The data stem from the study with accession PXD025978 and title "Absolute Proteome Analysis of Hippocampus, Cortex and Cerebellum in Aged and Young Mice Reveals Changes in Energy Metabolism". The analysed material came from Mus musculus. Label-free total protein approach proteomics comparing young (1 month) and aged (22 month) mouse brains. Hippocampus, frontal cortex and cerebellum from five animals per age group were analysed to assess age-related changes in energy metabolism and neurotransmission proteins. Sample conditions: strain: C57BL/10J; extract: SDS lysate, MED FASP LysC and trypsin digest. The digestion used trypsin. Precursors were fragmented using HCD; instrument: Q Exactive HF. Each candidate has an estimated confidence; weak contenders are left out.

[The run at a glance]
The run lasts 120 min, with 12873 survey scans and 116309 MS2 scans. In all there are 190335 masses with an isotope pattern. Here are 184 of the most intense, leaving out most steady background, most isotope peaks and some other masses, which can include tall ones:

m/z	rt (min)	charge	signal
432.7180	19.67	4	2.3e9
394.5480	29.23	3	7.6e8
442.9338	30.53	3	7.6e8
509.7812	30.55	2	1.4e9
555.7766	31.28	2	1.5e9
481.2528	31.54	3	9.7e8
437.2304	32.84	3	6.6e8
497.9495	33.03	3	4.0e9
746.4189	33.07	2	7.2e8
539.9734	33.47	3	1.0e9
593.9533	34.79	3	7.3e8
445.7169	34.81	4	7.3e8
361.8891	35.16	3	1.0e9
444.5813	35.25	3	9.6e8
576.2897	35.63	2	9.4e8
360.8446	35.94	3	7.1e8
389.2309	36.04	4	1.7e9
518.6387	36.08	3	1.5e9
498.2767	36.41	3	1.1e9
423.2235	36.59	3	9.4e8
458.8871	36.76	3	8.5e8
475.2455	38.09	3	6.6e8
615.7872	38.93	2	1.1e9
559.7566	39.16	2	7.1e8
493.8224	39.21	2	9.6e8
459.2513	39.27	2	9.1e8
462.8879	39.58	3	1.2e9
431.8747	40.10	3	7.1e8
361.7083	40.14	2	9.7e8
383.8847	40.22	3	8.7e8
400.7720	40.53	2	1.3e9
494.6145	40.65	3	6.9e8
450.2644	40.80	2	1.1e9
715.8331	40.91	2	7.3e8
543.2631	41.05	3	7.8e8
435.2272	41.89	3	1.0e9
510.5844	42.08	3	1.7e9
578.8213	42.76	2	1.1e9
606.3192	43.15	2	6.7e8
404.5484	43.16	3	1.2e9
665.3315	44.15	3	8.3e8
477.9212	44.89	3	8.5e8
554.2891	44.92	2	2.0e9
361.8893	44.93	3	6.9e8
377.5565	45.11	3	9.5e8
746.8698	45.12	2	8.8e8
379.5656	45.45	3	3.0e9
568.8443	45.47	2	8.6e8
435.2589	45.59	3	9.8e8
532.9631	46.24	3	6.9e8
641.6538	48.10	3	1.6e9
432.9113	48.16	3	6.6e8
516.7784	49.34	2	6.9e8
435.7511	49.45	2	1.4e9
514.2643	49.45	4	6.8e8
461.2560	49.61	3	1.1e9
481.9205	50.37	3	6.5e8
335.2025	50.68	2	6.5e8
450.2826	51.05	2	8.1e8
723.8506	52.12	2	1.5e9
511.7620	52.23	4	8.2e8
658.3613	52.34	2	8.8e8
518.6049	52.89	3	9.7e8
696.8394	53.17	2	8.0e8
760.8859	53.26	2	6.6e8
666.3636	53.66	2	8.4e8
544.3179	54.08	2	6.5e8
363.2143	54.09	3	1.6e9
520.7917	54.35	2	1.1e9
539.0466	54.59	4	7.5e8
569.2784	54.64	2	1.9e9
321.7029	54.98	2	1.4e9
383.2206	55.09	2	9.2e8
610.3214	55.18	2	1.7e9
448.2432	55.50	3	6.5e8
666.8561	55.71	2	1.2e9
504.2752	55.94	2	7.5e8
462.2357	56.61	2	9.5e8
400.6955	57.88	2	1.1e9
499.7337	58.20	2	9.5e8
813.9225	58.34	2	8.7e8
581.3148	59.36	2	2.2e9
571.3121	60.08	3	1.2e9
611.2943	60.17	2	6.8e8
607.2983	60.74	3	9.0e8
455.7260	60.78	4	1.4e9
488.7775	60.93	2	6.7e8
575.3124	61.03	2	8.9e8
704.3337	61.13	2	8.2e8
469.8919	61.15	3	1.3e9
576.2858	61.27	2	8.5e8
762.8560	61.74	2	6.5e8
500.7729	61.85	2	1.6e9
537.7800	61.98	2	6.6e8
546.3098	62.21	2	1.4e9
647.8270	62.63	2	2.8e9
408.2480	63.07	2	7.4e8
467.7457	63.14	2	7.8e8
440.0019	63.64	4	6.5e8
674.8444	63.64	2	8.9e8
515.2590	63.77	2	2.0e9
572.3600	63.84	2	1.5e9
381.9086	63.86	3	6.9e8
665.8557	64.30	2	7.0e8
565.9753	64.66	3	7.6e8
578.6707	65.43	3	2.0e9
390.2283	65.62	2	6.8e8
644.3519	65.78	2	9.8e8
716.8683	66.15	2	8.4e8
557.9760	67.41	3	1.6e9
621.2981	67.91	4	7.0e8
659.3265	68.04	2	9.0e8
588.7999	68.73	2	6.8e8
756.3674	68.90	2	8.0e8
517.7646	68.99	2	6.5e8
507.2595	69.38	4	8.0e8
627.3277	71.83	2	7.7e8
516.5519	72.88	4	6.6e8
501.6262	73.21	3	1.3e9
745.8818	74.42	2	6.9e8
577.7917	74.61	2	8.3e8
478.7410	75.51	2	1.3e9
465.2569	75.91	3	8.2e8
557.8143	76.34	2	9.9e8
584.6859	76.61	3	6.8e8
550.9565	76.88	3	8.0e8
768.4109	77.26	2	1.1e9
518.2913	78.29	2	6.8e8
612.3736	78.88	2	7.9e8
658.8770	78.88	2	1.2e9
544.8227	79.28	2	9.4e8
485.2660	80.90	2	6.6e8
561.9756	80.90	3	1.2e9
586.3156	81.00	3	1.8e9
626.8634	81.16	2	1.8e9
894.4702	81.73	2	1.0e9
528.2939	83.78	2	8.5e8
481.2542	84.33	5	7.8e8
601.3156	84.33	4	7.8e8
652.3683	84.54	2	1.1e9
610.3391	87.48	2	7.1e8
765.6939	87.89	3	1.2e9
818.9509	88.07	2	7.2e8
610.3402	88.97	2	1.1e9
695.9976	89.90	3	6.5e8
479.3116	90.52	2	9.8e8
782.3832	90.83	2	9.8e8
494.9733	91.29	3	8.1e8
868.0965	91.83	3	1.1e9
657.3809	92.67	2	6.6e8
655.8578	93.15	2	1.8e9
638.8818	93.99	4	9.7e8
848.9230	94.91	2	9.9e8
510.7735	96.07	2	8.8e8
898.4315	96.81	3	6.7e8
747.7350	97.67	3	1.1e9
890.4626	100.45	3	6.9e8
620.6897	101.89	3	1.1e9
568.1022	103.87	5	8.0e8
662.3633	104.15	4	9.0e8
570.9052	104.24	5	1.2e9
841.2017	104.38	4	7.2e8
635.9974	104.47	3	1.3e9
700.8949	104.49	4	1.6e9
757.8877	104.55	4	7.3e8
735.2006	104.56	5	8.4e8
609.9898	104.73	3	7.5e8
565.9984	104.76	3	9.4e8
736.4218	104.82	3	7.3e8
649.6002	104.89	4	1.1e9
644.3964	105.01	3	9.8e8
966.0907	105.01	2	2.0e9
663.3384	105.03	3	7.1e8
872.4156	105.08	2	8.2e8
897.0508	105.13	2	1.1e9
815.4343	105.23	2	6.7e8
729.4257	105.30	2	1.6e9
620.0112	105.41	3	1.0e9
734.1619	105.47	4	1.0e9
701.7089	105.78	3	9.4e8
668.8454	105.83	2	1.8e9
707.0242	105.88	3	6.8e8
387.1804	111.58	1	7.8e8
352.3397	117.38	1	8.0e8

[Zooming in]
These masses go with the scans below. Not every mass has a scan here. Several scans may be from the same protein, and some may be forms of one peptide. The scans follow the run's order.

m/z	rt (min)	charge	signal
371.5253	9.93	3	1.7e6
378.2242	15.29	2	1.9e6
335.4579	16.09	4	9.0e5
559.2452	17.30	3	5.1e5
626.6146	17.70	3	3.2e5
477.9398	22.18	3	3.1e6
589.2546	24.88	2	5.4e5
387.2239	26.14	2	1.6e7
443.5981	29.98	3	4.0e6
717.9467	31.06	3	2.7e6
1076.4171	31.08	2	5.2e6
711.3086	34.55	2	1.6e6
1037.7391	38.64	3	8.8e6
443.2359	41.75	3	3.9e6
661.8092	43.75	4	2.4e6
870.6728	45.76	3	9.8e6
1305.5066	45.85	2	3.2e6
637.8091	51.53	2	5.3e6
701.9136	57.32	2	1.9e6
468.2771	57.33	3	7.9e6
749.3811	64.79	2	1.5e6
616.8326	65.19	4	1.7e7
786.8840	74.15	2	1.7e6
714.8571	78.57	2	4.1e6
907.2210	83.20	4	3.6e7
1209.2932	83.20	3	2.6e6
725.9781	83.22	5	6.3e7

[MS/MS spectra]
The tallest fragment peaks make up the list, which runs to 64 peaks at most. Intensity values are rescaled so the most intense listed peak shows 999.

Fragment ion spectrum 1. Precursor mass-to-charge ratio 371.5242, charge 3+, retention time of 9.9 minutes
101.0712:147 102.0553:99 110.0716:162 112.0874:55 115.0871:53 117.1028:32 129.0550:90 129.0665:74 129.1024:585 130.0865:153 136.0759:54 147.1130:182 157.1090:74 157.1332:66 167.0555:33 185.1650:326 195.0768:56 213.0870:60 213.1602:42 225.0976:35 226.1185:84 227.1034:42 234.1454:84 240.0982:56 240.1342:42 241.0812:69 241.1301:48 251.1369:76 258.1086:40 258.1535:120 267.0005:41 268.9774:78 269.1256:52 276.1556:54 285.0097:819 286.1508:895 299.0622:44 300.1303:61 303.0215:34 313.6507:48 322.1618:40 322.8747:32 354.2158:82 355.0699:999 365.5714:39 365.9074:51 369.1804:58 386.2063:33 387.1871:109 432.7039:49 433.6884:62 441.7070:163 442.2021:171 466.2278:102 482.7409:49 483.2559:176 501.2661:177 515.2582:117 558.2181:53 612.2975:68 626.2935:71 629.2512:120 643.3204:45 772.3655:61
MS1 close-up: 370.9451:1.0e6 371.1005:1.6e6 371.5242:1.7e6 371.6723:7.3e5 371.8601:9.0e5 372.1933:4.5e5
Fragment matches:
  147.1130 y1 +K
  276.1556 y2 +E
  501.2661 y4 +PQ
  251.1369 y4++
  387.1871 b3 +EEK
  612.2975 b5 +PQ
  129.1024 y1-H2O
  130.0865 y1-NH3
  386.2063 y3-H2O
  483.2559 y4-H2O
  241.0812 b2-H2O
  369.1804 b3-H2O
  466.2278 b4-H2O
  102.0553 a1
  101.0712 immonium Q
ID: EEKPQPQEK, very high
Protein: Neurofilament medium polypeptide (Nefm, P08553)

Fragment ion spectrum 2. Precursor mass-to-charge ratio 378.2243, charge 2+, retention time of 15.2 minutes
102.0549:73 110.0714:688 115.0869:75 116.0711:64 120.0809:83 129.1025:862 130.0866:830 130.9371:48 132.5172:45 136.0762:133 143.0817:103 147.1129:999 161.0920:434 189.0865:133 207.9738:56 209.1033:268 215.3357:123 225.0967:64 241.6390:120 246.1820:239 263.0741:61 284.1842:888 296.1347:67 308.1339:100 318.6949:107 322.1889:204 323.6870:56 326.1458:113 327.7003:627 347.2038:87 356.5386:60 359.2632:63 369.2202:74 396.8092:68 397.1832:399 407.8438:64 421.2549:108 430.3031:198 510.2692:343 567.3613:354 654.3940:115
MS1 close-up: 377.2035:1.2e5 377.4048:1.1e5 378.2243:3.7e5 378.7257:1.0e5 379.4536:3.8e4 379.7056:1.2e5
Fragment matches:
  147.1129 y1 +K
  246.1820 y2 +V
  359.2632 y3 +I
  430.3031 y4 +A
  567.3613 y5 +H
  284.1842 y5++
  654.3940 y6 +S
  327.7003 y6++
  189.0865 b2 +TS
  326.1458 b3 +H
  397.1832 b4 +A
  510.2692 b5 +I
  129.1025 y1-H2O
  130.0866 y1-NH3
  318.6949 y6-H2O++
  308.1339 b3-H2O
  161.0920 a2
  369.2202 p-H2O++
  209.1033 HA internal
  225.0967 SH internal
  296.1347 SHA internal
  322.1889 HAI internal
  421.2549 HAIV internal
  110.0714 immonium H
ID: TSHAIVK, very high
Protein: Neurofilament medium polypeptide (Nefm, P08553)

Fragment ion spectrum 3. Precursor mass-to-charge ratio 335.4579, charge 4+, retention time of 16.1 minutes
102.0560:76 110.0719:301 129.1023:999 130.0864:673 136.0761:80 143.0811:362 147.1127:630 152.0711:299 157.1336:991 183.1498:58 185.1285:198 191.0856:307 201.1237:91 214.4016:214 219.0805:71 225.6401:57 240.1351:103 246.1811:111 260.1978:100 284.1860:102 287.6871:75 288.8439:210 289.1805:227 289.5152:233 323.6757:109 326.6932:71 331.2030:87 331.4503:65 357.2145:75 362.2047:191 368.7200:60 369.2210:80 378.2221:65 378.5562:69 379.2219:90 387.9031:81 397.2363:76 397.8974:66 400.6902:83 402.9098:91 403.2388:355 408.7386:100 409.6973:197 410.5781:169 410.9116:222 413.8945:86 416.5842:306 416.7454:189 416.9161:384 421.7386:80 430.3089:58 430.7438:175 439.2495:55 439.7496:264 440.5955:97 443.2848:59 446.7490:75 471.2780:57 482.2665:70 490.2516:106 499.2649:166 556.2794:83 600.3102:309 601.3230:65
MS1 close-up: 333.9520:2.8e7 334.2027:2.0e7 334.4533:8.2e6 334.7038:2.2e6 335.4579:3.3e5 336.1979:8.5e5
Against scan 2, this peptide measures about 583.37 Da heavier. The peaks in common include that scan's y1, y2, y4 and y5++.
Fragment matches:
  147.1127 y1 +K
  246.1811 y2 +V
  430.3089 y4 +AI
  284.1860 y5++ +H
  378.2221 y7++ +TS
  357.2145 b3 +KVE
  129.1023 y1-H2O
  130.0864 y1-NH3
  369.2210 y7-H2O++
  446.7490 b8-NH3++
  482.2665 b9-NH3++
  331.2030 p-NH3++++
  102.0560 immonium E
  110.0719 immonium H
  331.4503 p-NH3++++ isotope
ID: KVEKVTSHAIVK, moderate
Protein: Neurofilament medium polypeptide (Nefm, P08553), if the peptide is right

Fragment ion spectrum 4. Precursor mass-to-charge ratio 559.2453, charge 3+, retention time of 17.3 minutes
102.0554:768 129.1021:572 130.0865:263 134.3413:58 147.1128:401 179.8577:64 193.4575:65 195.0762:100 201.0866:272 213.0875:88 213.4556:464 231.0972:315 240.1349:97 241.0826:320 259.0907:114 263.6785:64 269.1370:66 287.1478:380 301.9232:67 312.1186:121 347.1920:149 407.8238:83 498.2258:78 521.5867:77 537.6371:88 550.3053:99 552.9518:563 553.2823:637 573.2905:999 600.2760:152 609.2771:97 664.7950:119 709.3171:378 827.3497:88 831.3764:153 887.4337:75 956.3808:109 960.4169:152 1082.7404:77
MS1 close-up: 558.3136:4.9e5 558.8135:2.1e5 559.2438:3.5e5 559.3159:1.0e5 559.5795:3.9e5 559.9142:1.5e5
Fragment matches:
  147.1128 y1 +K
  347.1920 y3 +AE
  573.2905 y5 +PE
  287.1478 y5++
  831.3764 y7 +EE
  960.4169 y8 +E
  609.2771 y10++ +EK
  709.3171 y12++ +AE
  259.0907 b2 +EE
  129.1021 y1-H2O
  130.0865 y1-NH3
  600.2760 y10-H2O++
  664.7950 y11-H2O++
  241.0826 b2-H2O
  312.1186 b3-H2O
  827.3497 b7-H2O
  956.3808 b8-H2O
  102.0554 a1
  231.0972 a2
  201.0866 EA internal
ID: EEAEEKEEEPEAEK, very high
Protein: Neurofilament medium polypeptide (Nefm, P08553)

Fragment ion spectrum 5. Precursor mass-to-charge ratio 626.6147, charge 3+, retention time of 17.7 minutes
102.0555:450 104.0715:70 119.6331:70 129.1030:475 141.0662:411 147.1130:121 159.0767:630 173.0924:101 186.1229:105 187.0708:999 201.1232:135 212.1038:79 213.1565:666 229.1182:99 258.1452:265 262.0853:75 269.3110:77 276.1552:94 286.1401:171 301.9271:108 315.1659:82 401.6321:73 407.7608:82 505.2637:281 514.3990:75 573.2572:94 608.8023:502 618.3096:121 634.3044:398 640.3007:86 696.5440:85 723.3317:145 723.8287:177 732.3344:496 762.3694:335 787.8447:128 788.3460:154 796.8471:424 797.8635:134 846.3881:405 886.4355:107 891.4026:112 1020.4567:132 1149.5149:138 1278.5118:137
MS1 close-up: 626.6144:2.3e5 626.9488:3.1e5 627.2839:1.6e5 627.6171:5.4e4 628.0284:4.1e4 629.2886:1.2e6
Fragment matches:
  147.1130 y1 +K
  276.1552 y2 +E
  505.2637 y4 +TQ
  634.3044 y5 +E
  762.3694 y6 +Q
  891.4026 y7 +E
  1020.4567 y8 +E
  1278.5118 y10 +EE
  732.3344 y12++ +GK
  796.8471 y13++ +E
  846.3881 y14++ +V
  187.0708 b2 +GE
  286.1401 b3 +V
  129.1030 y1-H2O
  723.3317 y12-H2O++
  723.8287 y12-NH3++
  787.8447 y13-H2O++
  788.3460 y13-NH3++
  159.0767 a2
  258.1452 a3
  186.1229 GK internal
  201.1232 EV-CO internal
  229.1182 EV internal
  315.1659 EGK internal
  102.0555 immonium E
ID: GEVEGKEEEEQETQEK, very high
Protein: Neurofilament medium polypeptide (Nefm, P08553)

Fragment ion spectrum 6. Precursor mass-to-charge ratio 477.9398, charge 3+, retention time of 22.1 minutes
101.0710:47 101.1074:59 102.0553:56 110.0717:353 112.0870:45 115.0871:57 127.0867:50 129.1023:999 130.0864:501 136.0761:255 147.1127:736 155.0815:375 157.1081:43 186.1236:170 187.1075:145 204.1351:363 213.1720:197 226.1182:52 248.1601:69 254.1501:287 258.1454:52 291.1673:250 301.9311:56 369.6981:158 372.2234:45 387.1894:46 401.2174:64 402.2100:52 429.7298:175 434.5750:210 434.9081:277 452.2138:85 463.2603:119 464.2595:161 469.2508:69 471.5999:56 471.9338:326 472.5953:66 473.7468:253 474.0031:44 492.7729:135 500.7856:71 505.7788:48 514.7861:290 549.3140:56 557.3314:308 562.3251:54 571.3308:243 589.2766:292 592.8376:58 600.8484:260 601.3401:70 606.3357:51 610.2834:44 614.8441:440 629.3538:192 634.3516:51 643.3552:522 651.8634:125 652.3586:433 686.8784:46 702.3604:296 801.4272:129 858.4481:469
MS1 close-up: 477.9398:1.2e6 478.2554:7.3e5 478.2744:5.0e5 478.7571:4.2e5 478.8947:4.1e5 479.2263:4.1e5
Fragment matches:
  147.1127 y1 +K
  204.1351 y2 +G
  291.1673 y3 +S
  402.2100 b4
  629.3538 b6 +AR
  464.2595 b9++ +ANI
  514.7861 b10++ +T
  571.3308 b11++ +L
  614.8441 b12++ +S
  643.3552 b13++ +G
  129.1023 y1-H2O
  130.0864 y1-NH3
  186.1236 y2-H2O
  187.1075 y2-NH3
  505.7788 b10-H2O++
  562.3251 b11-H2O++
  606.3357 b12-NH3++
  634.3516 b13-H2O++
  471.9338 p-H2O+++
  258.1454 LSG internal
  101.1074 immonium K
  112.0870 immonium R-NH3
ID: RASSARANITLSGK, very high
Protein: Uncharacterized protein C11orf98 homolog (Q9D937)

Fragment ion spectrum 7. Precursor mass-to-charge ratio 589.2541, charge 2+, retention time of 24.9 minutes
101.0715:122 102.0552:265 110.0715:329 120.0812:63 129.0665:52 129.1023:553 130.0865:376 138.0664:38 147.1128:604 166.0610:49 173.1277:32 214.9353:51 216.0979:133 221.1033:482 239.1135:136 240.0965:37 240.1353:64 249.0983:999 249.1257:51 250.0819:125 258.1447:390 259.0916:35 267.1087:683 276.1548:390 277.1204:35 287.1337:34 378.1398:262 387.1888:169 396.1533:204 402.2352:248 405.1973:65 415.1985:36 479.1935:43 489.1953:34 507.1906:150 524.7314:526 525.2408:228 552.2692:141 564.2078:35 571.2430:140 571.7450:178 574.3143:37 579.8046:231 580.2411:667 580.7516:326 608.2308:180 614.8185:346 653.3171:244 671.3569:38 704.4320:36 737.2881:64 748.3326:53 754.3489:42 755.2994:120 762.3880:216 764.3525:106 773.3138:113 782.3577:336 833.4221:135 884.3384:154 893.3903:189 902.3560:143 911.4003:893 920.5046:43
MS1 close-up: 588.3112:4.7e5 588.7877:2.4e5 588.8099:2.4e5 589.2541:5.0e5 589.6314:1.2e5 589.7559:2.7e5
Fragment matches:
  147.1128 y1 +K
  276.1548 y2 +E
  405.1973 y3 +E
  552.2692 y4 +F
  653.3171 y5 +T
  782.3577 y6 +E
  911.4003 y7 +E
  524.7314 y8++ +H
  267.1087 b2 +EH
  396.1533 b3 +E
  773.3138 b6 +ETF
  902.3560 b7 +E
  129.1023 y1-H2O
  130.0865 y1-NH3
  258.1447 y2-H2O
  387.1888 y3-H2O
  764.3525 y6-H2O
  893.3903 y7-H2O
  249.0983 b2-H2O
  378.1398 b3-H2O
  507.1906 b4-H2O
  608.2308 b5-H2O
  755.2994 b6-H2O
  884.3384 b7-H2O
  102.0552 a1
  239.1135 a2
  580.2411 p-H2O++
  580.7516 p-NH3++
  249.1257 TF internal
  259.0916 EE internal
  277.1204 FE internal
  110.0715 immonium H
  120.0812 immonium F
ID: EHEETFEEK, very high
Protein: Neurofilament medium polypeptide (Nefm, P08553)

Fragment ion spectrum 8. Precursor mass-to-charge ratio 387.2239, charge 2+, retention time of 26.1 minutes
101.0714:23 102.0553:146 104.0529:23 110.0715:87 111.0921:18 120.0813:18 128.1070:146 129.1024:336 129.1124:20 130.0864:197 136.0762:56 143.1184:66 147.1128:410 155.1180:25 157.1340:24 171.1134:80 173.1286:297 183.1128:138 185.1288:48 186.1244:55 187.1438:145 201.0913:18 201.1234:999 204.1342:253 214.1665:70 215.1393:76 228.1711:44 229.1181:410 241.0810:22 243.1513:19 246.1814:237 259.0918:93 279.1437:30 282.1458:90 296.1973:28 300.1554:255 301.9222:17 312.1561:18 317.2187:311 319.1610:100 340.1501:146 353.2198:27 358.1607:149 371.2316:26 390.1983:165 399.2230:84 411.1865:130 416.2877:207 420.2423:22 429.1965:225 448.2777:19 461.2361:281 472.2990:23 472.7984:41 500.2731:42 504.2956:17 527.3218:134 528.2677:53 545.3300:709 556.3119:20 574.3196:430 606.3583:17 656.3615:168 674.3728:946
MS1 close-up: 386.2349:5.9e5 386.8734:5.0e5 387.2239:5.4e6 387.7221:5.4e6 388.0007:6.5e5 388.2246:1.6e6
Fragment matches:
  147.1128 y1 +K
  246.1814 y2 +V
  317.2187 y3 +A
  416.2877 y4 +V
  545.3300 y5 +E
  674.3728 y6 +E
  229.1181 b2 +VE
  358.1607 b3 +E
  528.2677 b5 +VA
  129.1024 y1-H2O
  130.0864 y1-NH3
  228.1711 y2-H2O
  527.3218 y5-H2O
  656.3615 y6-H2O
  340.1501 b3-H2O
  201.1234 a2
  500.2731 a5
  143.1184 VA-CO internal
  171.1134 VA internal
  241.0810 EE-H2O internal
  259.0918 EE internal
  282.1458 EVA-H2O internal
  300.1554 EVA internal
  399.2230 EVAV internal
  429.1965 EEVA internal
  102.0553 immonium E
ID: VEEVAVK, high
Protein: Neurofilament medium polypeptide (Nefm, P08553)

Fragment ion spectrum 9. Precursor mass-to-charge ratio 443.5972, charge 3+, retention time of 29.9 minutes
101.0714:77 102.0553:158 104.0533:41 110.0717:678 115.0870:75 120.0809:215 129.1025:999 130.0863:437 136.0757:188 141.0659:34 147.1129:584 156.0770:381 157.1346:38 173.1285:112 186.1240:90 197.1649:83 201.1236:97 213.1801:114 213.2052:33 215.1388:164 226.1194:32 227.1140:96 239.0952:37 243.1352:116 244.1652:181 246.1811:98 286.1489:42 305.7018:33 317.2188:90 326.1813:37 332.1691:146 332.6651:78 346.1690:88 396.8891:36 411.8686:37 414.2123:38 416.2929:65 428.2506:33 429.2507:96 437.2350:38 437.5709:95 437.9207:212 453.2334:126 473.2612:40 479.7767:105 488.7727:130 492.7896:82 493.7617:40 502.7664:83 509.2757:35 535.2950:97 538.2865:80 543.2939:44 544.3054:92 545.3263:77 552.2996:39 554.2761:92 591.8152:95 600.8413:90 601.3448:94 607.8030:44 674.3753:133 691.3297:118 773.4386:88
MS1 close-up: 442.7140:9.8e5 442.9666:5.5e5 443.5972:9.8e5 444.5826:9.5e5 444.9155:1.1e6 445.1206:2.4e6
Relative to scan 8, the neutral mass is about 555.34 Da heavier. The peaks in common include that scan's y1, y2, y3, y4, y5 and y6.
Fragment matches:
  147.1129 y1 +K
  246.1811 y2 +V
  317.2188 y3 +A
  416.2929 y4 +V
  545.3263 y5 +E
  674.3753 y6 +E
  773.4386 y7 +V
  479.7767 y9++ +GK
  544.3054 y10++ +E
  600.8413 y11++ +I
  428.2506 b4
  129.1025 y1-H2O
  130.0863 y1-NH3
  535.2950 y10-H2O++
  437.9207 p-NH3+++
  102.0553 immonium E
  601.3448 y11++ isotope
ID: KIEGKVEEVAVK, very high
Protein: Neurofilament medium polypeptide (Nefm, P08553)

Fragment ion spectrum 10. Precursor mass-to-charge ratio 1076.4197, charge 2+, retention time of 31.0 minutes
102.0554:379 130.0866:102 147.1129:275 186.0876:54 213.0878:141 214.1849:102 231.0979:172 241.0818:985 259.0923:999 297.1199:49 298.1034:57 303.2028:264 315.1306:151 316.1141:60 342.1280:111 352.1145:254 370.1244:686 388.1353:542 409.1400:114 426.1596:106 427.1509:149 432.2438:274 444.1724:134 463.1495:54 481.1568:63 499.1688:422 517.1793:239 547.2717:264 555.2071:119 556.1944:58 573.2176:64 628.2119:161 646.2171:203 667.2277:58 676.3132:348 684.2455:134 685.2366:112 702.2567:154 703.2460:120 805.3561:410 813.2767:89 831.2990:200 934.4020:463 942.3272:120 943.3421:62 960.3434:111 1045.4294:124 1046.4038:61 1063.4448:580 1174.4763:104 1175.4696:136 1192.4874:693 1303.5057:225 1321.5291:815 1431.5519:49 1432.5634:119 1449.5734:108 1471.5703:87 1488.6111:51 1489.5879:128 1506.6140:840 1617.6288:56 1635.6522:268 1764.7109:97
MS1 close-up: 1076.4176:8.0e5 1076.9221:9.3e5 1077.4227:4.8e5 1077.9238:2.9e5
Fragment matches:
  147.1129 y1 +K
  303.2028 y3 +GV
  432.2438 y4 +E
  547.2717 y5 +D
  676.3132 y6 +E
  805.3561 y7 +E
  934.4020 y8 +E
  1063.4448 y9 +E
  1192.4874 y10 +E
  1321.5291 y11 +E
  1449.5734 y12 +Q
  1506.6140 y13 +G
  1635.6522 y14 +E
  1764.7109 y15 +E
  259.0923 b2 +EE
  388.1353 b3 +E
  517.1793 b4 +E
  646.2171 b5 +E
  703.2460 b6 +G
  831.2990 b7 +Q
  960.3434 b8 +E
  130.0866 y1-NH3
  1045.4294 y9-H2O
  1174.4763 y10-H2O
  1175.4696 y10-NH3
  1303.5057 y11-H2O
  1432.5634 y12-NH3
  1488.6111 y13-H2O
  1489.5879 y13-NH3
  1617.6288 y14-H2O
  241.0818 b2-H2O
  370.1244 b3-H2O
  499.1688 b4-H2O
  628.2119 b5-H2O
  685.2366 b6-H2O
  942.3272 b8-H2O
  102.0554 a1
  231.0979 a2
  186.0876 GQ internal
  297.1199 EGQ-H2O internal
  298.1034 EEG-H2O internal
  315.1306 EGQ internal
  316.1141 EEG internal
  444.1724 EEGQ internal
ID: EEEEEGQEEEEEEDEGVK, very high
Protein: Neurofilament medium polypeptide (Nefm, P08553)

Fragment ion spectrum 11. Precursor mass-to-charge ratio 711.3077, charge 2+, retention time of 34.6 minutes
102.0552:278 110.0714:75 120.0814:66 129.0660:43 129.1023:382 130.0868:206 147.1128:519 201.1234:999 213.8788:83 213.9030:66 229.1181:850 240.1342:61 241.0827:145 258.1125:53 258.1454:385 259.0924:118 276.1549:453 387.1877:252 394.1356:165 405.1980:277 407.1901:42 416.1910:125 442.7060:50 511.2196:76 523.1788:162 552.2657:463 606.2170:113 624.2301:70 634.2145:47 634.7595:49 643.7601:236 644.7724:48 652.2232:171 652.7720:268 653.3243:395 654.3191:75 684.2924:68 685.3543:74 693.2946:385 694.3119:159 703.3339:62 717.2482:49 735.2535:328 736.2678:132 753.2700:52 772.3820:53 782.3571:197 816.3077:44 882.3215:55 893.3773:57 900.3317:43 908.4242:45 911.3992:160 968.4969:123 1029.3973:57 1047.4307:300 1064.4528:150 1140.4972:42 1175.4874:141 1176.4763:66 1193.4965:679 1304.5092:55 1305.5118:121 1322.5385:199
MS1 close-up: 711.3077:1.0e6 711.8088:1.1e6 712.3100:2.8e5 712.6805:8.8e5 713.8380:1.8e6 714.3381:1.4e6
Compared with scan 7, the neutral mass is about 244.11 Da heavier. Shared peaks include that scan's y1, y2, y3, y4, y6 and y7. Shifted by that mass: scan 7's b2 to 511.2196 (b4 here).
Fragment matches:
  147.1128 y1 +K
  276.1549 y2 +E
  405.1980 y3 +E
  552.2657 y4 +F
  782.3571 y6 +ET
  911.3992 y7 +E
  1064.4528 y8 +H(+15.99)
  1193.4965 y9 +E
  1322.5385 y10 +E
  229.1181 b2 +VE
  511.2196 b4 +EH(+15.99)
  129.1023 y1-H2O
  130.0868 y1-NH3
  258.1454 y2-H2O
  387.1877 y3-H2O
  1047.4307 y8-NH3
  1175.4874 y9-H2O
  1176.4763 y9-NH3
  1305.5118 y10-NH3
  652.7720 y10-H2O++
  201.1234 a2
  241.0827 EE-H2O internal
  259.0924 EE internal
  102.0552 immonium E
  110.0714 immonium H
  120.0814 immonium F
ID: VEEH(+15.99)EETFEEK, high
Protein: Neurofilament medium polypeptide (Nefm, P08553)

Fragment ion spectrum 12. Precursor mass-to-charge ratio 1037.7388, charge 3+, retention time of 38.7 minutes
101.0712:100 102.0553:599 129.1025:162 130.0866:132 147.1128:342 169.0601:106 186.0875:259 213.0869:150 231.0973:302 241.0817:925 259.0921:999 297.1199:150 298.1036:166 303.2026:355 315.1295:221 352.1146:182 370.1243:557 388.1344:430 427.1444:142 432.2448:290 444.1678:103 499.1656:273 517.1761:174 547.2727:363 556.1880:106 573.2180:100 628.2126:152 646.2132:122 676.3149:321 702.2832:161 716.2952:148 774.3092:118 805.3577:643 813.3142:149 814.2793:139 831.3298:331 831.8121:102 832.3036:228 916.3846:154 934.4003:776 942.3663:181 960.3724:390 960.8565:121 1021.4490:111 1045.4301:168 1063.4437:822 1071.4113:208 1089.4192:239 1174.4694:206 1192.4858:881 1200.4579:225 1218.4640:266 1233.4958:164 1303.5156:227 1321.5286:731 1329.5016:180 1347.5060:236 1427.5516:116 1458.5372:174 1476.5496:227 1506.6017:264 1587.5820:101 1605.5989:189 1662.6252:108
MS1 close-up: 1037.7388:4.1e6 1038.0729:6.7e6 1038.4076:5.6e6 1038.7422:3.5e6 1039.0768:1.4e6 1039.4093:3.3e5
Against scan 10, the neutral mass is about 959.37 Da heavier. Shared peaks include that scan's y5, y6, y7, y8, y9, y10, y11 and y13. Shifted by that mass: scan 10's b5 to 1605.5989 (b13 here), b6 to 1662.6252 (b14 here).
Fragment matches:
  147.1128 y1 +K
  303.2026 y3 +GV
  432.2448 y4 +E
  547.2727 y5 +D
  676.3149 y6 +E
  805.3577 y7 +E
  934.4003 y8 +E
  1063.4437 y9 +E
  1192.4858 y10 +E
  1321.5286 y11 +E
  1506.6017 y13 +GQ
  1233.4958 y21++
  259.0921 b2 +EE
  388.1344 b3 +E
  517.1761 b4 +E
  960.3724 b8
  1089.4192 b9 +E
  1218.4640 b10 +E
  1347.5060 b11 +E
  1476.5496 b12 +E
  1605.5989 b13 +E
  1662.6252 b14 +G
  831.8121 b14++
  129.1025 y1-H2O
  130.0866 y1-NH3
  916.3846 y8-H2O
  1045.4301 y9-H2O
  1174.4694 y10-H2O
  1303.5156 y11-H2O
  716.2952 y12-H2O++
  241.0817 b2-H2O
  370.1243 b3-H2O
  499.1656 b4-H2O
  628.2126 b5-H2O
  814.2793 b7-H2O
  942.3663 b8-H2O
  1071.4113 b9-H2O
  1200.4579 b10-H2O
  1329.5016 b11-H2O
  1458.5372 b12-H2O
  1587.5820 b13-H2O
  102.0553 a1
  231.0973 a2
  186.0875 GQ internal
  297.1199 EGQ-H2O internal
  315.1295 EGQ internal
  101.0712 immonium Q
ID: EEEEEGEKEEEEEGQEEEEEEDEGVK, very high
Protein: Neurofilament medium polypeptide (Nefm, P08553)

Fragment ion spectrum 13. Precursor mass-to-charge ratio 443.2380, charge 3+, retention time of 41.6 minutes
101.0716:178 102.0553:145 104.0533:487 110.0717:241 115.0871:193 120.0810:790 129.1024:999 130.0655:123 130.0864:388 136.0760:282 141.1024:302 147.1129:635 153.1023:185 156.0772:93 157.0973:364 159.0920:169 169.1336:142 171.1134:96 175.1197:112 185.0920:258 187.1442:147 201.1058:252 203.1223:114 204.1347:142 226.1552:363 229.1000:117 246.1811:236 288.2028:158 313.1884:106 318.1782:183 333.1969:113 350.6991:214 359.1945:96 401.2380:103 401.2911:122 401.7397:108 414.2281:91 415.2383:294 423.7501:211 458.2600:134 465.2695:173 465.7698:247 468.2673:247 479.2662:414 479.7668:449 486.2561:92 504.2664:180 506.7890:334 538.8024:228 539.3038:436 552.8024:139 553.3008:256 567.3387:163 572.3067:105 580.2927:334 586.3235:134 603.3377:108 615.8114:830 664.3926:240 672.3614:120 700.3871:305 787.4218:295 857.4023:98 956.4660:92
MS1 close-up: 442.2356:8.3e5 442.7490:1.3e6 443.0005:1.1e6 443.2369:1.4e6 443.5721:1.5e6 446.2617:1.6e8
Fragment matches:
  147.1129 y1 +K
  246.1811 y2 +V
  504.2664 y4 +EE
  603.3377 y5 +V
  700.3871 y6 +P
  350.6991 y6++
  787.4218 y7 +S
  458.2600 y8++ +K
  506.7890 y9++ +P
  572.3067 y10++ +M
  414.2281 y11+++ +P
  185.0920 b2 +SP
  129.1024 y1-H2O
  130.0864 y1-NH3
  486.2561 y4-H2O
  157.0973 a2
  313.1884 PKS internal
  102.0553 immonium E
  104.0533 immonium M
ID: SPMPKSPVEEVK, very high
Protein: Neurofilament medium polypeptide (Nefm, P08553)

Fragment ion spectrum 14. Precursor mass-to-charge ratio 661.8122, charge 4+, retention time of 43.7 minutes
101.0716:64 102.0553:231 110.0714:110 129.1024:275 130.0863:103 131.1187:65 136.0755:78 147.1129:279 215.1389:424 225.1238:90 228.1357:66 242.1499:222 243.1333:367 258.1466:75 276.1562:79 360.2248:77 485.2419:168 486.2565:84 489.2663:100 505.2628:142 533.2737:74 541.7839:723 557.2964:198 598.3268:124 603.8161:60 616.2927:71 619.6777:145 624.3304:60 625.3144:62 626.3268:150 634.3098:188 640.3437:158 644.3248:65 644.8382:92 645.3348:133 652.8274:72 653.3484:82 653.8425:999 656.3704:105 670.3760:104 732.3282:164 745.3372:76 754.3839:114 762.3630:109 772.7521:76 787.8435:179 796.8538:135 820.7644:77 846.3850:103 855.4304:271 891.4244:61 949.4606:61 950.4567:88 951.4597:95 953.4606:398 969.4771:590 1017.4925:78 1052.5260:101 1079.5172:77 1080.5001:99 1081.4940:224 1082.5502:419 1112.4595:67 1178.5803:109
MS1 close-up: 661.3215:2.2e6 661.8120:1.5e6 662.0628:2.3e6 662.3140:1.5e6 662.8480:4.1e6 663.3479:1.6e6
Relative to scan 5, the neutral mass is about 766.40 Da heavier. The peaks in common include that scan's y1, y2, y4, y5, y6, y12++, y13++ and y14++. Moved by the same mass: scan 5's b2 to 953.4606 (b9 here), b3 to 1052.5260 (b10 here).
Fragment matches:
  147.1129 y1 +K
  276.1562 y2 +E
  505.2628 y4 +TQ
  634.3098 y5 +E
  762.3630 y6 +Q
  732.3282 y12++
  796.8538 y13++ +E
  846.3850 y14++ +V
  258.1466 b2 +KE
  486.2565 b4 +DI
  557.2964 b5 +A
  670.3760 b6 +I
  953.4606 b9 +N(-17.03)GE
  1052.5260 b10 +V
  129.1024 y1-H2O
  130.0863 y1-NH3
  616.2927 y5-H2O
  745.3372 y6-NH3
  787.8435 y13-H2O++
  653.3484 b6-NH3
  101.0716 immonium Q
  102.0553 immonium E
ID: KEDIAIN(-17.03)GEVEGKEEEEQETQEK, moderate
Protein: Neurofilament medium polypeptide (Nefm, P08553), if the peptide is right

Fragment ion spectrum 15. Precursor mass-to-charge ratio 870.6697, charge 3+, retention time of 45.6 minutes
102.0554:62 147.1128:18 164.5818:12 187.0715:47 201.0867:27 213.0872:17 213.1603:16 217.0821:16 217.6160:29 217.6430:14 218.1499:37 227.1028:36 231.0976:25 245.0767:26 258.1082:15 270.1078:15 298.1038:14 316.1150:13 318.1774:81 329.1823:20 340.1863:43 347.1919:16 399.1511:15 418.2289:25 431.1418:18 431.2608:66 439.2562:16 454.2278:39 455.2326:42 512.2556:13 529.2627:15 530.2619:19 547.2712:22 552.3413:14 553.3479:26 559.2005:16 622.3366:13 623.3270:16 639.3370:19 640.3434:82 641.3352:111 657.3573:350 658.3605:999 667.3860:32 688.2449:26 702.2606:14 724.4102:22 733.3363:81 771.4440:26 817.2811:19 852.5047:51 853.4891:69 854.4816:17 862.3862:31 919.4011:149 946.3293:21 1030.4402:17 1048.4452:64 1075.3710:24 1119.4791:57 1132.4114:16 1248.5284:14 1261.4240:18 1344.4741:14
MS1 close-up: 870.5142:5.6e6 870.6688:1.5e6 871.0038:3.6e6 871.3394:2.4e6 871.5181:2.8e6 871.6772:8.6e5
Fragment matches:
  147.1128 y1 +K
  218.1499 y2 +A
  347.1919 y3 +E
  418.2289 y4 +A
  547.2712 y5 +E
  733.3363 y7 +GE
  862.3862 y8 +E
  919.4011 y9 +G
  1048.4452 y10 +E
  1119.4791 y11 +A
  1248.5284 y12 +E
  245.0767 b2 +DE
  431.1418 b4 +GE
  559.2005 b5 +Q
  688.2449 b6 +E
  817.2811 b7 +E
  946.3293 b8 +E
  1075.3710 b9 +E
  1261.4240 b11 +GE
  329.1823 y3-H2O
  529.2627 y5-H2O
  1030.4402 y10-H2O
  1344.4741 b12-H2O
  217.0821 a2
  258.1082 AEG internal
  298.1038 EGE-H2O internal
  316.1150 EGE internal
  102.0554 immonium E
ID: DEGEQEEEEGETEAEGEGEEAEAK, very high
Protein: Neurofilament medium polypeptide (Nefm, P08553)

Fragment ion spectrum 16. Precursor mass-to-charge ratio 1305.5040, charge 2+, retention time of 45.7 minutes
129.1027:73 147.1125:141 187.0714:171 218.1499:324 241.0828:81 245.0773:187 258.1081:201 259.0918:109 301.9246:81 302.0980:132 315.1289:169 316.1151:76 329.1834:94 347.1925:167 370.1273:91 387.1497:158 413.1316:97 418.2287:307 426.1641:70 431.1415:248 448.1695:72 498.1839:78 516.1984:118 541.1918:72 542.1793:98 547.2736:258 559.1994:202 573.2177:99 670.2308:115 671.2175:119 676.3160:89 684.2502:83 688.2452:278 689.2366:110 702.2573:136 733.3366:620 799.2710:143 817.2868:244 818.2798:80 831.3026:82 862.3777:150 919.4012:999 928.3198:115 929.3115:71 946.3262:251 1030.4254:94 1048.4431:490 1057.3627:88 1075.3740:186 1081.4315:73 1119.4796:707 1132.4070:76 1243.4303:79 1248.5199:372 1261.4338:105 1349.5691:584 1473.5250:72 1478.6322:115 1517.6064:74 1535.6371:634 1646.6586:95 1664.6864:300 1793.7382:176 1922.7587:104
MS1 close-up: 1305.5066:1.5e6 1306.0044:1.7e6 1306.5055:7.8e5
The same neutral mass as scan 15, in a different charge state and at about the same time. Recurring here: scan 15's y4, y5, y7, y8, y9, y10, y11 and y12.
Fragment matches:
  147.1125 y1 +K
  218.1499 y2 +A
  347.1925 y3 +E
  418.2287 y4 +A
  547.2736 y5 +E
  676.3160 y6 +E
  733.3366 y7 +G
  862.3777 y8 +E
  919.4012 y9 +G
  1048.4431 y10 +E
  1119.4796 y11 +A
  1248.5199 y12 +E
  1349.5691 y13 +T
  1535.6371 y15 +GE
  1664.6864 y16 +E
  1922.7587 y18 +EE
  245.0773 b2 +DE
  302.0980 b3 +G
  431.1415 b4 +E
  559.1994 b5 +Q
  688.2452 b6 +E
  817.2868 b7 +E
  946.3262 b8 +E
  1075.3740 b9 +E
  1261.4338 b11 +GE
  129.1027 y1-H2O
  329.1834 y3-H2O
  1030.4254 y10-H2O
  1646.6586 y16-H2O
  1081.4315 y20-H2O++
  413.1316 b4-H2O
  541.1918 b5-H2O
  542.1793 b5-NH3
  670.2308 b6-H2O
  671.2175 b6-NH3
  799.2710 b7-H2O
  928.3198 b8-H2O
  1057.3627 b9-H2O
  1243.4303 b11-H2O
  1473.5250 b13-H2O
  187.0714 EG internal
  241.0828 EE-H2O internal
  258.1081 EQ internal
  259.0918 EE internal
  315.1289 GEQ internal
  316.1151 EGE internal
  387.1497 EQE internal
ID: DEGEQEEEEGETEAEGEGEEAEAK, very high
Protein: Neurofilament medium polypeptide (Nefm, P08553)

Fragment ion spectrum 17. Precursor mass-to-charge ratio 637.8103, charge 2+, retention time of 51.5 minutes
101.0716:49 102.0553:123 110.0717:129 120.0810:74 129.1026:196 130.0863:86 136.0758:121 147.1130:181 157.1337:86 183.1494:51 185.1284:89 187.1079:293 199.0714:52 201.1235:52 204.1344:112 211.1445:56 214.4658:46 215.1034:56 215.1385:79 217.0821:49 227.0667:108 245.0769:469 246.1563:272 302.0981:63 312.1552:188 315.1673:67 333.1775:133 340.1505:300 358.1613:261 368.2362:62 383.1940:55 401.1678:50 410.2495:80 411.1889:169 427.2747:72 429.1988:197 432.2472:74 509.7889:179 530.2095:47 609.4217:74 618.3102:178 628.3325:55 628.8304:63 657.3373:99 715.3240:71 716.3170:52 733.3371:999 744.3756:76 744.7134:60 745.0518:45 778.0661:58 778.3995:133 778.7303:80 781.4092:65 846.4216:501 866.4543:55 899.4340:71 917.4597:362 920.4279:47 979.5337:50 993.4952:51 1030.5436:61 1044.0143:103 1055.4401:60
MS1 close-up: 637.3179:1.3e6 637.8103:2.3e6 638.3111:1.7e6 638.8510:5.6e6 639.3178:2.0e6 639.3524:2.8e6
Fragment matches:
  147.1130 y1 +K
  204.1344 y2 +G
  333.1775 y3 +E
  432.2472 y4 +V
  618.3102 y6 +GE
  733.3371 y7 +N(+0.98)
  846.4216 y8 +I
  917.4597 y9 +A
  1030.5436 y10 +I
  245.0769 b2 +ED
  358.1613 b3 +I
  429.1988 b4 +A
  129.1026 y1-H2O
  130.0863 y1-NH3
  187.1079 y2-NH3
  315.1673 y3-H2O
  715.3240 y7-H2O
  716.3170 y7-NH3
  227.0667 b2-H2O
  340.1505 b3-H2O
  411.1889 b4-H2O
  102.0553 a1
  217.0821 a2
  157.1337 IA-CO internal
  185.1284 IA internal
  302.0981 N(+0.98)GE internal
  401.1678 N(+0.98)GEV internal
ID: EDIAIN(+0.98)GEVEGK, very high
Protein: Neurofilament medium polypeptide (Nefm, P08553)

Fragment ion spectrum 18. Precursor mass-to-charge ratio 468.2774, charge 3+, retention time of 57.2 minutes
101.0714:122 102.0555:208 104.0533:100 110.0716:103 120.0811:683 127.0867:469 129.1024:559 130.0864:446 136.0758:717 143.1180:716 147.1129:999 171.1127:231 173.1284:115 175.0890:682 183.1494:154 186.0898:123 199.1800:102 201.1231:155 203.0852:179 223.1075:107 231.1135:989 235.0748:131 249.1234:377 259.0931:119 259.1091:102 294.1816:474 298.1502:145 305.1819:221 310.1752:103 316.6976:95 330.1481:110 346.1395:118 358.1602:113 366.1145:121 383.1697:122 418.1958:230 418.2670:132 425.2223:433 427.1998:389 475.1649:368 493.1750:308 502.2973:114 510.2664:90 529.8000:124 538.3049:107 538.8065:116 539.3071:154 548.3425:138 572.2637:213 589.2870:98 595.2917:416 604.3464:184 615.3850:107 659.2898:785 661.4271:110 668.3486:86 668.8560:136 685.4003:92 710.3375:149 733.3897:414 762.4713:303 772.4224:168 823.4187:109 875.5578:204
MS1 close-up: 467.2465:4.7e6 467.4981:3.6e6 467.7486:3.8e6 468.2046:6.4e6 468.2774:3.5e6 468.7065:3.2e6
Fragment matches:
  147.1129 y1 +K
  548.3425 y5
  661.4271 y6 +I
  762.4713 y7 +T
  875.5578 y8 +I
  171.1127 b2 +AV
  129.1024 y1-H2O
  130.0864 y1-NH3
  143.1180 a2
  102.0555 immonium E
ID: AVEEVITISKSVK, very high
Protein: Neurofilament medium polypeptide (Nefm, P08553)

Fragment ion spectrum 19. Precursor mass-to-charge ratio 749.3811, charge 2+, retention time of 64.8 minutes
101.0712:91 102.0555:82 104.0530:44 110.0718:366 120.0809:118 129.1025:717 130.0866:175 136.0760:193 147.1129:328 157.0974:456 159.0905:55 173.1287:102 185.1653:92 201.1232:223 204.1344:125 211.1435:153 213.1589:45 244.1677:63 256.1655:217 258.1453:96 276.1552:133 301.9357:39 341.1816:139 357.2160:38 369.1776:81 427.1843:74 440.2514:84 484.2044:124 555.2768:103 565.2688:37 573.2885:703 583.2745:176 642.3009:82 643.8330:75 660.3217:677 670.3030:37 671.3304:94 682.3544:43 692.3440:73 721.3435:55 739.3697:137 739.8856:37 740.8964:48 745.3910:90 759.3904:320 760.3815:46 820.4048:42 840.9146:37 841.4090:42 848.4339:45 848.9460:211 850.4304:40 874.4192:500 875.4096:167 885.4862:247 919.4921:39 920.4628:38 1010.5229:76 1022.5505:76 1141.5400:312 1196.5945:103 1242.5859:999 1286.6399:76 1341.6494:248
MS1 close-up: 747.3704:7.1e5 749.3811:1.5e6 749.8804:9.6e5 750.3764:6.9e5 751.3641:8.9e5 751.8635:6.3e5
Fragment matches:
  147.1129 y1 +K
  276.1552 y2 +E
  573.2885 y5 +PAE
  660.3217 y6 +S
  759.3904 y7 +V
  874.4192 y8 +D
  1141.5400 y11 +N(-17.03)GL
  1242.5859 y12 +T
  1341.6494 y13 +V
  671.3304 y13++
  157.0974 b2 +GV
  256.1655 b3 +V
  357.2160 b4 +T
  739.3697 b8
  130.0866 y1-NH3
  258.1453 y2-H2O
  555.2768 y5-H2O
  129.1025 a2
  173.1287 VT-CO internal
  201.1232 VT internal
  369.1776 TN(-17.03)GL internal
  427.1843 PAEE internal
  102.0555 immonium E
ID: GVVTN(-17.03)GLDVSPAEEK, moderate
Protein: Neurofilament medium polypeptide (Nefm, P08553), if the peptide is right

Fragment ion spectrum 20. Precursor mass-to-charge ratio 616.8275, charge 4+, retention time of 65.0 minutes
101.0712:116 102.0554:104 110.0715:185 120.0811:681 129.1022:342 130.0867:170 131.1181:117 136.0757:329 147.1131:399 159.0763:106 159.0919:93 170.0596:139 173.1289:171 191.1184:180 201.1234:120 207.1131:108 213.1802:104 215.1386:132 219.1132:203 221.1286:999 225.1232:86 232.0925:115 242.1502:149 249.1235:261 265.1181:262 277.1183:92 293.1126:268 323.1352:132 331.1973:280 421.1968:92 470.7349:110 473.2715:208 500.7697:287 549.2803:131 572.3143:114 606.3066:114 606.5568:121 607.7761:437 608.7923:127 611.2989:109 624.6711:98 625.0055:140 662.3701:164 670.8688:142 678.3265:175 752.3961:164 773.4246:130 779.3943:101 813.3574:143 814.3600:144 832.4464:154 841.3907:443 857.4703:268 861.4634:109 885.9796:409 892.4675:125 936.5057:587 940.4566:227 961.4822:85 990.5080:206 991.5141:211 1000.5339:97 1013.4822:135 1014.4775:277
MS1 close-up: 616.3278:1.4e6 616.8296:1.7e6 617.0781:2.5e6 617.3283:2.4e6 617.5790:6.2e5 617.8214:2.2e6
Fragment matches:
  147.1131 y1 +K
  670.8688 y12++
  752.3961 y13++ +Y
  857.4703 y15++ +PL
  885.9796 y16++ +G
  936.5057 y17++ +T
  624.6711 y17+++
  662.3701 y18+++ +I
  249.1235 b2 +TF
  129.1022 y1-H2O
  130.0867 y1-NH3
  221.1286 a2
  232.0925 SGS internal
  101.0712 immonium Q
  110.0715 immonium H
  120.0811 immonium F
  136.0757 immonium Y
  625.0055 y17+++ isotope
ID: TFSGSITGPLYTHRQPSVTISSK, high
Protein: Neurofilament medium polypeptide (Nefm, P08553)

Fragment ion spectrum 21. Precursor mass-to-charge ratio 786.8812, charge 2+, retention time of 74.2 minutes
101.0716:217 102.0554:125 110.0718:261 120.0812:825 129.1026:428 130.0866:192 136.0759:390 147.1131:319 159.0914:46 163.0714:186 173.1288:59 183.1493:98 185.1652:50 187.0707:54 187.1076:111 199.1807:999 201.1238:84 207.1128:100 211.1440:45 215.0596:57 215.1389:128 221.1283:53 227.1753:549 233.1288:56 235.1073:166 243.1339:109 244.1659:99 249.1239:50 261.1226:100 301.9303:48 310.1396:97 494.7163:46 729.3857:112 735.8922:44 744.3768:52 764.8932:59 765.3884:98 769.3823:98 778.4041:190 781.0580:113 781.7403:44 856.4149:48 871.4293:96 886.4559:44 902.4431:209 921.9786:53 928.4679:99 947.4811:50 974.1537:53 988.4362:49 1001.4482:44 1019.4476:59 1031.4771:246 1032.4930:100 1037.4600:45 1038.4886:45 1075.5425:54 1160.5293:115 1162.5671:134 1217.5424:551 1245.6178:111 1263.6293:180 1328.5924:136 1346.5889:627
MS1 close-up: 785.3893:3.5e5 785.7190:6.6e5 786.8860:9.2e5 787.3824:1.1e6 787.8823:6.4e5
Fragment matches:
  163.0714 y2 +SG
  310.1396 y3 +F
  902.4431 y8
  1031.4771 y9 +E
  1160.5293 y10 +E
  1217.5424 y11 +G
  1346.5889 y12 +E
  227.1753 b2 +LL
  928.4679 b8
  1075.5425 b9 +F
  1162.5671 b10 +S
  1263.6293 b11 +T
  1328.5924 y12-H2O
  1245.6178 b11-H2O
  199.1807 a2
  187.0707 EG internal
  207.1128 FS-CO internal
  215.1389 LE-CO internal
  221.1283 TF-CO internal
  235.1073 FS internal
  243.1339 LE internal
  249.1239 TF internal
  102.0554 immonium E
  120.0812 immonium F
ID: LLEGEETRFSTFSG, very high
Protein: Neurofilament medium polypeptide (Nefm, P08553)

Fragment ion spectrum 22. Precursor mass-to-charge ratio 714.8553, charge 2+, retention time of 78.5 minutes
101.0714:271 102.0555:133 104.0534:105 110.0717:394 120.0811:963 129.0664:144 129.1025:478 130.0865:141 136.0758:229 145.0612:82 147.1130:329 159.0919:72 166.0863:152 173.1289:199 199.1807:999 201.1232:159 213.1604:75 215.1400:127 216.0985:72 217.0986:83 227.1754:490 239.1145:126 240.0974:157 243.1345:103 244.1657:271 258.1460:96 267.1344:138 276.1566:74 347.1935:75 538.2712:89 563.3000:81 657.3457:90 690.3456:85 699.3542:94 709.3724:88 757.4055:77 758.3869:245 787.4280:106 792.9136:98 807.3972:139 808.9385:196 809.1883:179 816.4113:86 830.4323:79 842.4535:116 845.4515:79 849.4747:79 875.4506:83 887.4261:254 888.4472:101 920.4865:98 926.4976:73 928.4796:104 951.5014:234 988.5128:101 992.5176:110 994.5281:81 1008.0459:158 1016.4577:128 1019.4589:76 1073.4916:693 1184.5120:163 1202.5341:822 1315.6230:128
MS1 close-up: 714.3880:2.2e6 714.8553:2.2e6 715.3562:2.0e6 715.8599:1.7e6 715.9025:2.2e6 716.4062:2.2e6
Compared with scan 21, the neutral mass is about 144.05 Da lighter. Recurring here: that scan's b2 and b8. Moved by the same mass: that scan's y3 to 166.0863 (y1 here), y8 to 758.3869 (y6 here), y9 to 887.4261 (y7 here), y10 to 1016.4577 (y8 here), y11 to 1073.4916 (y9 here).
Fragment matches:
  166.0863 y1 +F
  267.1344 y2 +T
  657.3457 y5 +RFS
  758.3869 y6 +T
  887.4261 y7 +E
  1016.4577 y8 +E
  1073.4916 y9 +G
  1202.5341 y10 +E
  1315.6230 y11 +L
  227.1754 b2 +LL
  928.4796 b8
  538.2712 b9++ +F
  1184.5120 y10-H2O
  199.1807 a2
  215.1400 LE-CO internal
  243.1345 LE internal
  102.0555 immonium E
  120.0811 immonium F
ID: LLEGEETRFSTF, very high
Protein: Neurofilament medium polypeptide (Nefm, P08553)

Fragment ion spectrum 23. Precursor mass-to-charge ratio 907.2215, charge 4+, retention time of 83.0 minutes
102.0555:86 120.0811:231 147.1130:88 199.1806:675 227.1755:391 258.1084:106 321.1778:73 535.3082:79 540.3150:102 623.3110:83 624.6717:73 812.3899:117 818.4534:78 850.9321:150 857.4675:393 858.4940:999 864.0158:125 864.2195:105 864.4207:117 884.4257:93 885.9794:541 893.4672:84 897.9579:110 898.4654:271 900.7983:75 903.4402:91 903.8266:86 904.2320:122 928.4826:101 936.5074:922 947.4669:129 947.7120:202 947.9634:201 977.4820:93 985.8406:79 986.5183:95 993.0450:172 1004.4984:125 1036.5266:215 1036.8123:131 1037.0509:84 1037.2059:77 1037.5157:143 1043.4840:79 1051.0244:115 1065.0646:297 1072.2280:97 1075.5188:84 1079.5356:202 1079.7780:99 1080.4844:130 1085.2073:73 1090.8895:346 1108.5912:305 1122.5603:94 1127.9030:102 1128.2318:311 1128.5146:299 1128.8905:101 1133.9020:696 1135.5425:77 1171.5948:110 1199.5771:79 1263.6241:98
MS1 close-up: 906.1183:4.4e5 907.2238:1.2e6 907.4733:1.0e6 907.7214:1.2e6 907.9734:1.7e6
Relative to scan 20, this peptide measures about 1161.58 Da heavier. Recurring here: that scan's y1, y15++, y16++, y17++ and y17+++.
Fragment matches:
  147.1130 y1 +K
  321.1778 y3 +SS
  535.3082 y5 +TI
  818.4534 y8 +PSV
  857.4675 y15++
  885.9794 y16++ +G
  936.5074 y17++ +T
  624.6717 y17+++
  993.0450 y18++ +I
  1065.0646 y20++ +GS
  1108.5912 y21++ +S
  985.8406 y27+++
  1090.8895 y30+++ +GEE
  1133.9020 y31+++ +E
  1171.5948 y32+++ +L
  227.1755 b2 +LL
  928.4826 b8
  1263.6241 b11 +FST
  623.3110 b11-H2O++
  812.3899 b15-H2O++
  947.9634 b18-H2O++
  199.1806 a2
  102.0555 immonium E
  120.0811 immonium F
ID: LLEGEETRFSTFSGSITGPLYTHRQPSVTISSK, very high
Protein: Neurofilament medium polypeptide (Nefm, P08553)

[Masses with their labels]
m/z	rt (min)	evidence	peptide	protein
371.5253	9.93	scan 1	EEKPQPQEK	Nefm
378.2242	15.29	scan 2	TSHAIVK	Nefm
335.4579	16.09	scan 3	KVEKVTSHAIVK (uncertain)	Nefm, if the peptide is right
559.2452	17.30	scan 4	EEAEEKEEEPEAEK	Nefm
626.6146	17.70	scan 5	GEVEGKEEEEQETQEK	Nefm
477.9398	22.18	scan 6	RASSARANITLSGK	Uncharacterized protein C11orf98 homolog (Q9D937)
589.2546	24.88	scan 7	EHEETFEEK	Nefm
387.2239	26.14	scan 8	VEEVAVK	Nefm
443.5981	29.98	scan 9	KIEGKVEEVAVK	Nefm
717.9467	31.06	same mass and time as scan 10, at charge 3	EEEEEGQEEEEEEDEGVK	Nefm
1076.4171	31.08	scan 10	EEEEEGQEEEEEEDEGVK	Nefm
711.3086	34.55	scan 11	VEEH(+15.99)EETFEEK	Nefm
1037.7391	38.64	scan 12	EEEEEGEKEEEEEGQEEEEEEDEGVK	Nefm
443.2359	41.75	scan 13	SPMPKSPVEEVK	Nefm
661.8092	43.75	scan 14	KEDIAIN(-17.03)GEVEGKEEEEQETQEK (uncertain)	Nefm, if the peptide is right
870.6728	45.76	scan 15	DEGEQEEEEGETEAEGEGEEAEAK	Nefm
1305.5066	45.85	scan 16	DEGEQEEEEGETEAEGEGEEAEAK	Nefm
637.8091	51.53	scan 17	EDIAIN(+0.98)GEVEGK	Nefm
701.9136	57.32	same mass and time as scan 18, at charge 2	AVEEVITISKSVK	Nefm
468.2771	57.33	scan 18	AVEEVITISKSVK	Nefm
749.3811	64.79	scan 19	GVVTN(-17.03)GLDVSPAEEK (uncertain)	Nefm, if the peptide is right
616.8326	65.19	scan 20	TFSGSITGPLYTHRQPSVTISSK	Nefm
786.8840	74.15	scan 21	LLEGEETRFSTFSG	Nefm
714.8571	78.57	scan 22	LLEGEETRFSTF	Nefm
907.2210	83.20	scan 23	LLEGEETRFSTFSGSITGPLYTHRQPSVTISSK	Nefm
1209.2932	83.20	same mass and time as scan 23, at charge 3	LLEGEETRFSTFSGSITGPLYTHRQPSVTISSK	Nefm
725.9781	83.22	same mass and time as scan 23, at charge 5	LLEGEETRFSTFSGSITGPLYTHRQPSVTISSK	Nefm

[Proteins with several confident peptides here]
- Scans 1, 2, 4, 5, 7, 8, 9, 10, 11, 12, 13, 15, 16, 17, 18, 20, 21, 22 and 23: 18 peptides of Neurofilament medium polypeptide (Nefm, P08553). These scans cover residues 402-434, 488-501, 511-536, 554-577, 581-592, 605-616, 675-687, 696-704, 730-751, 815-825 and 836-842 of its 848 residues. Scans 3, 14 and 19 may belong here too.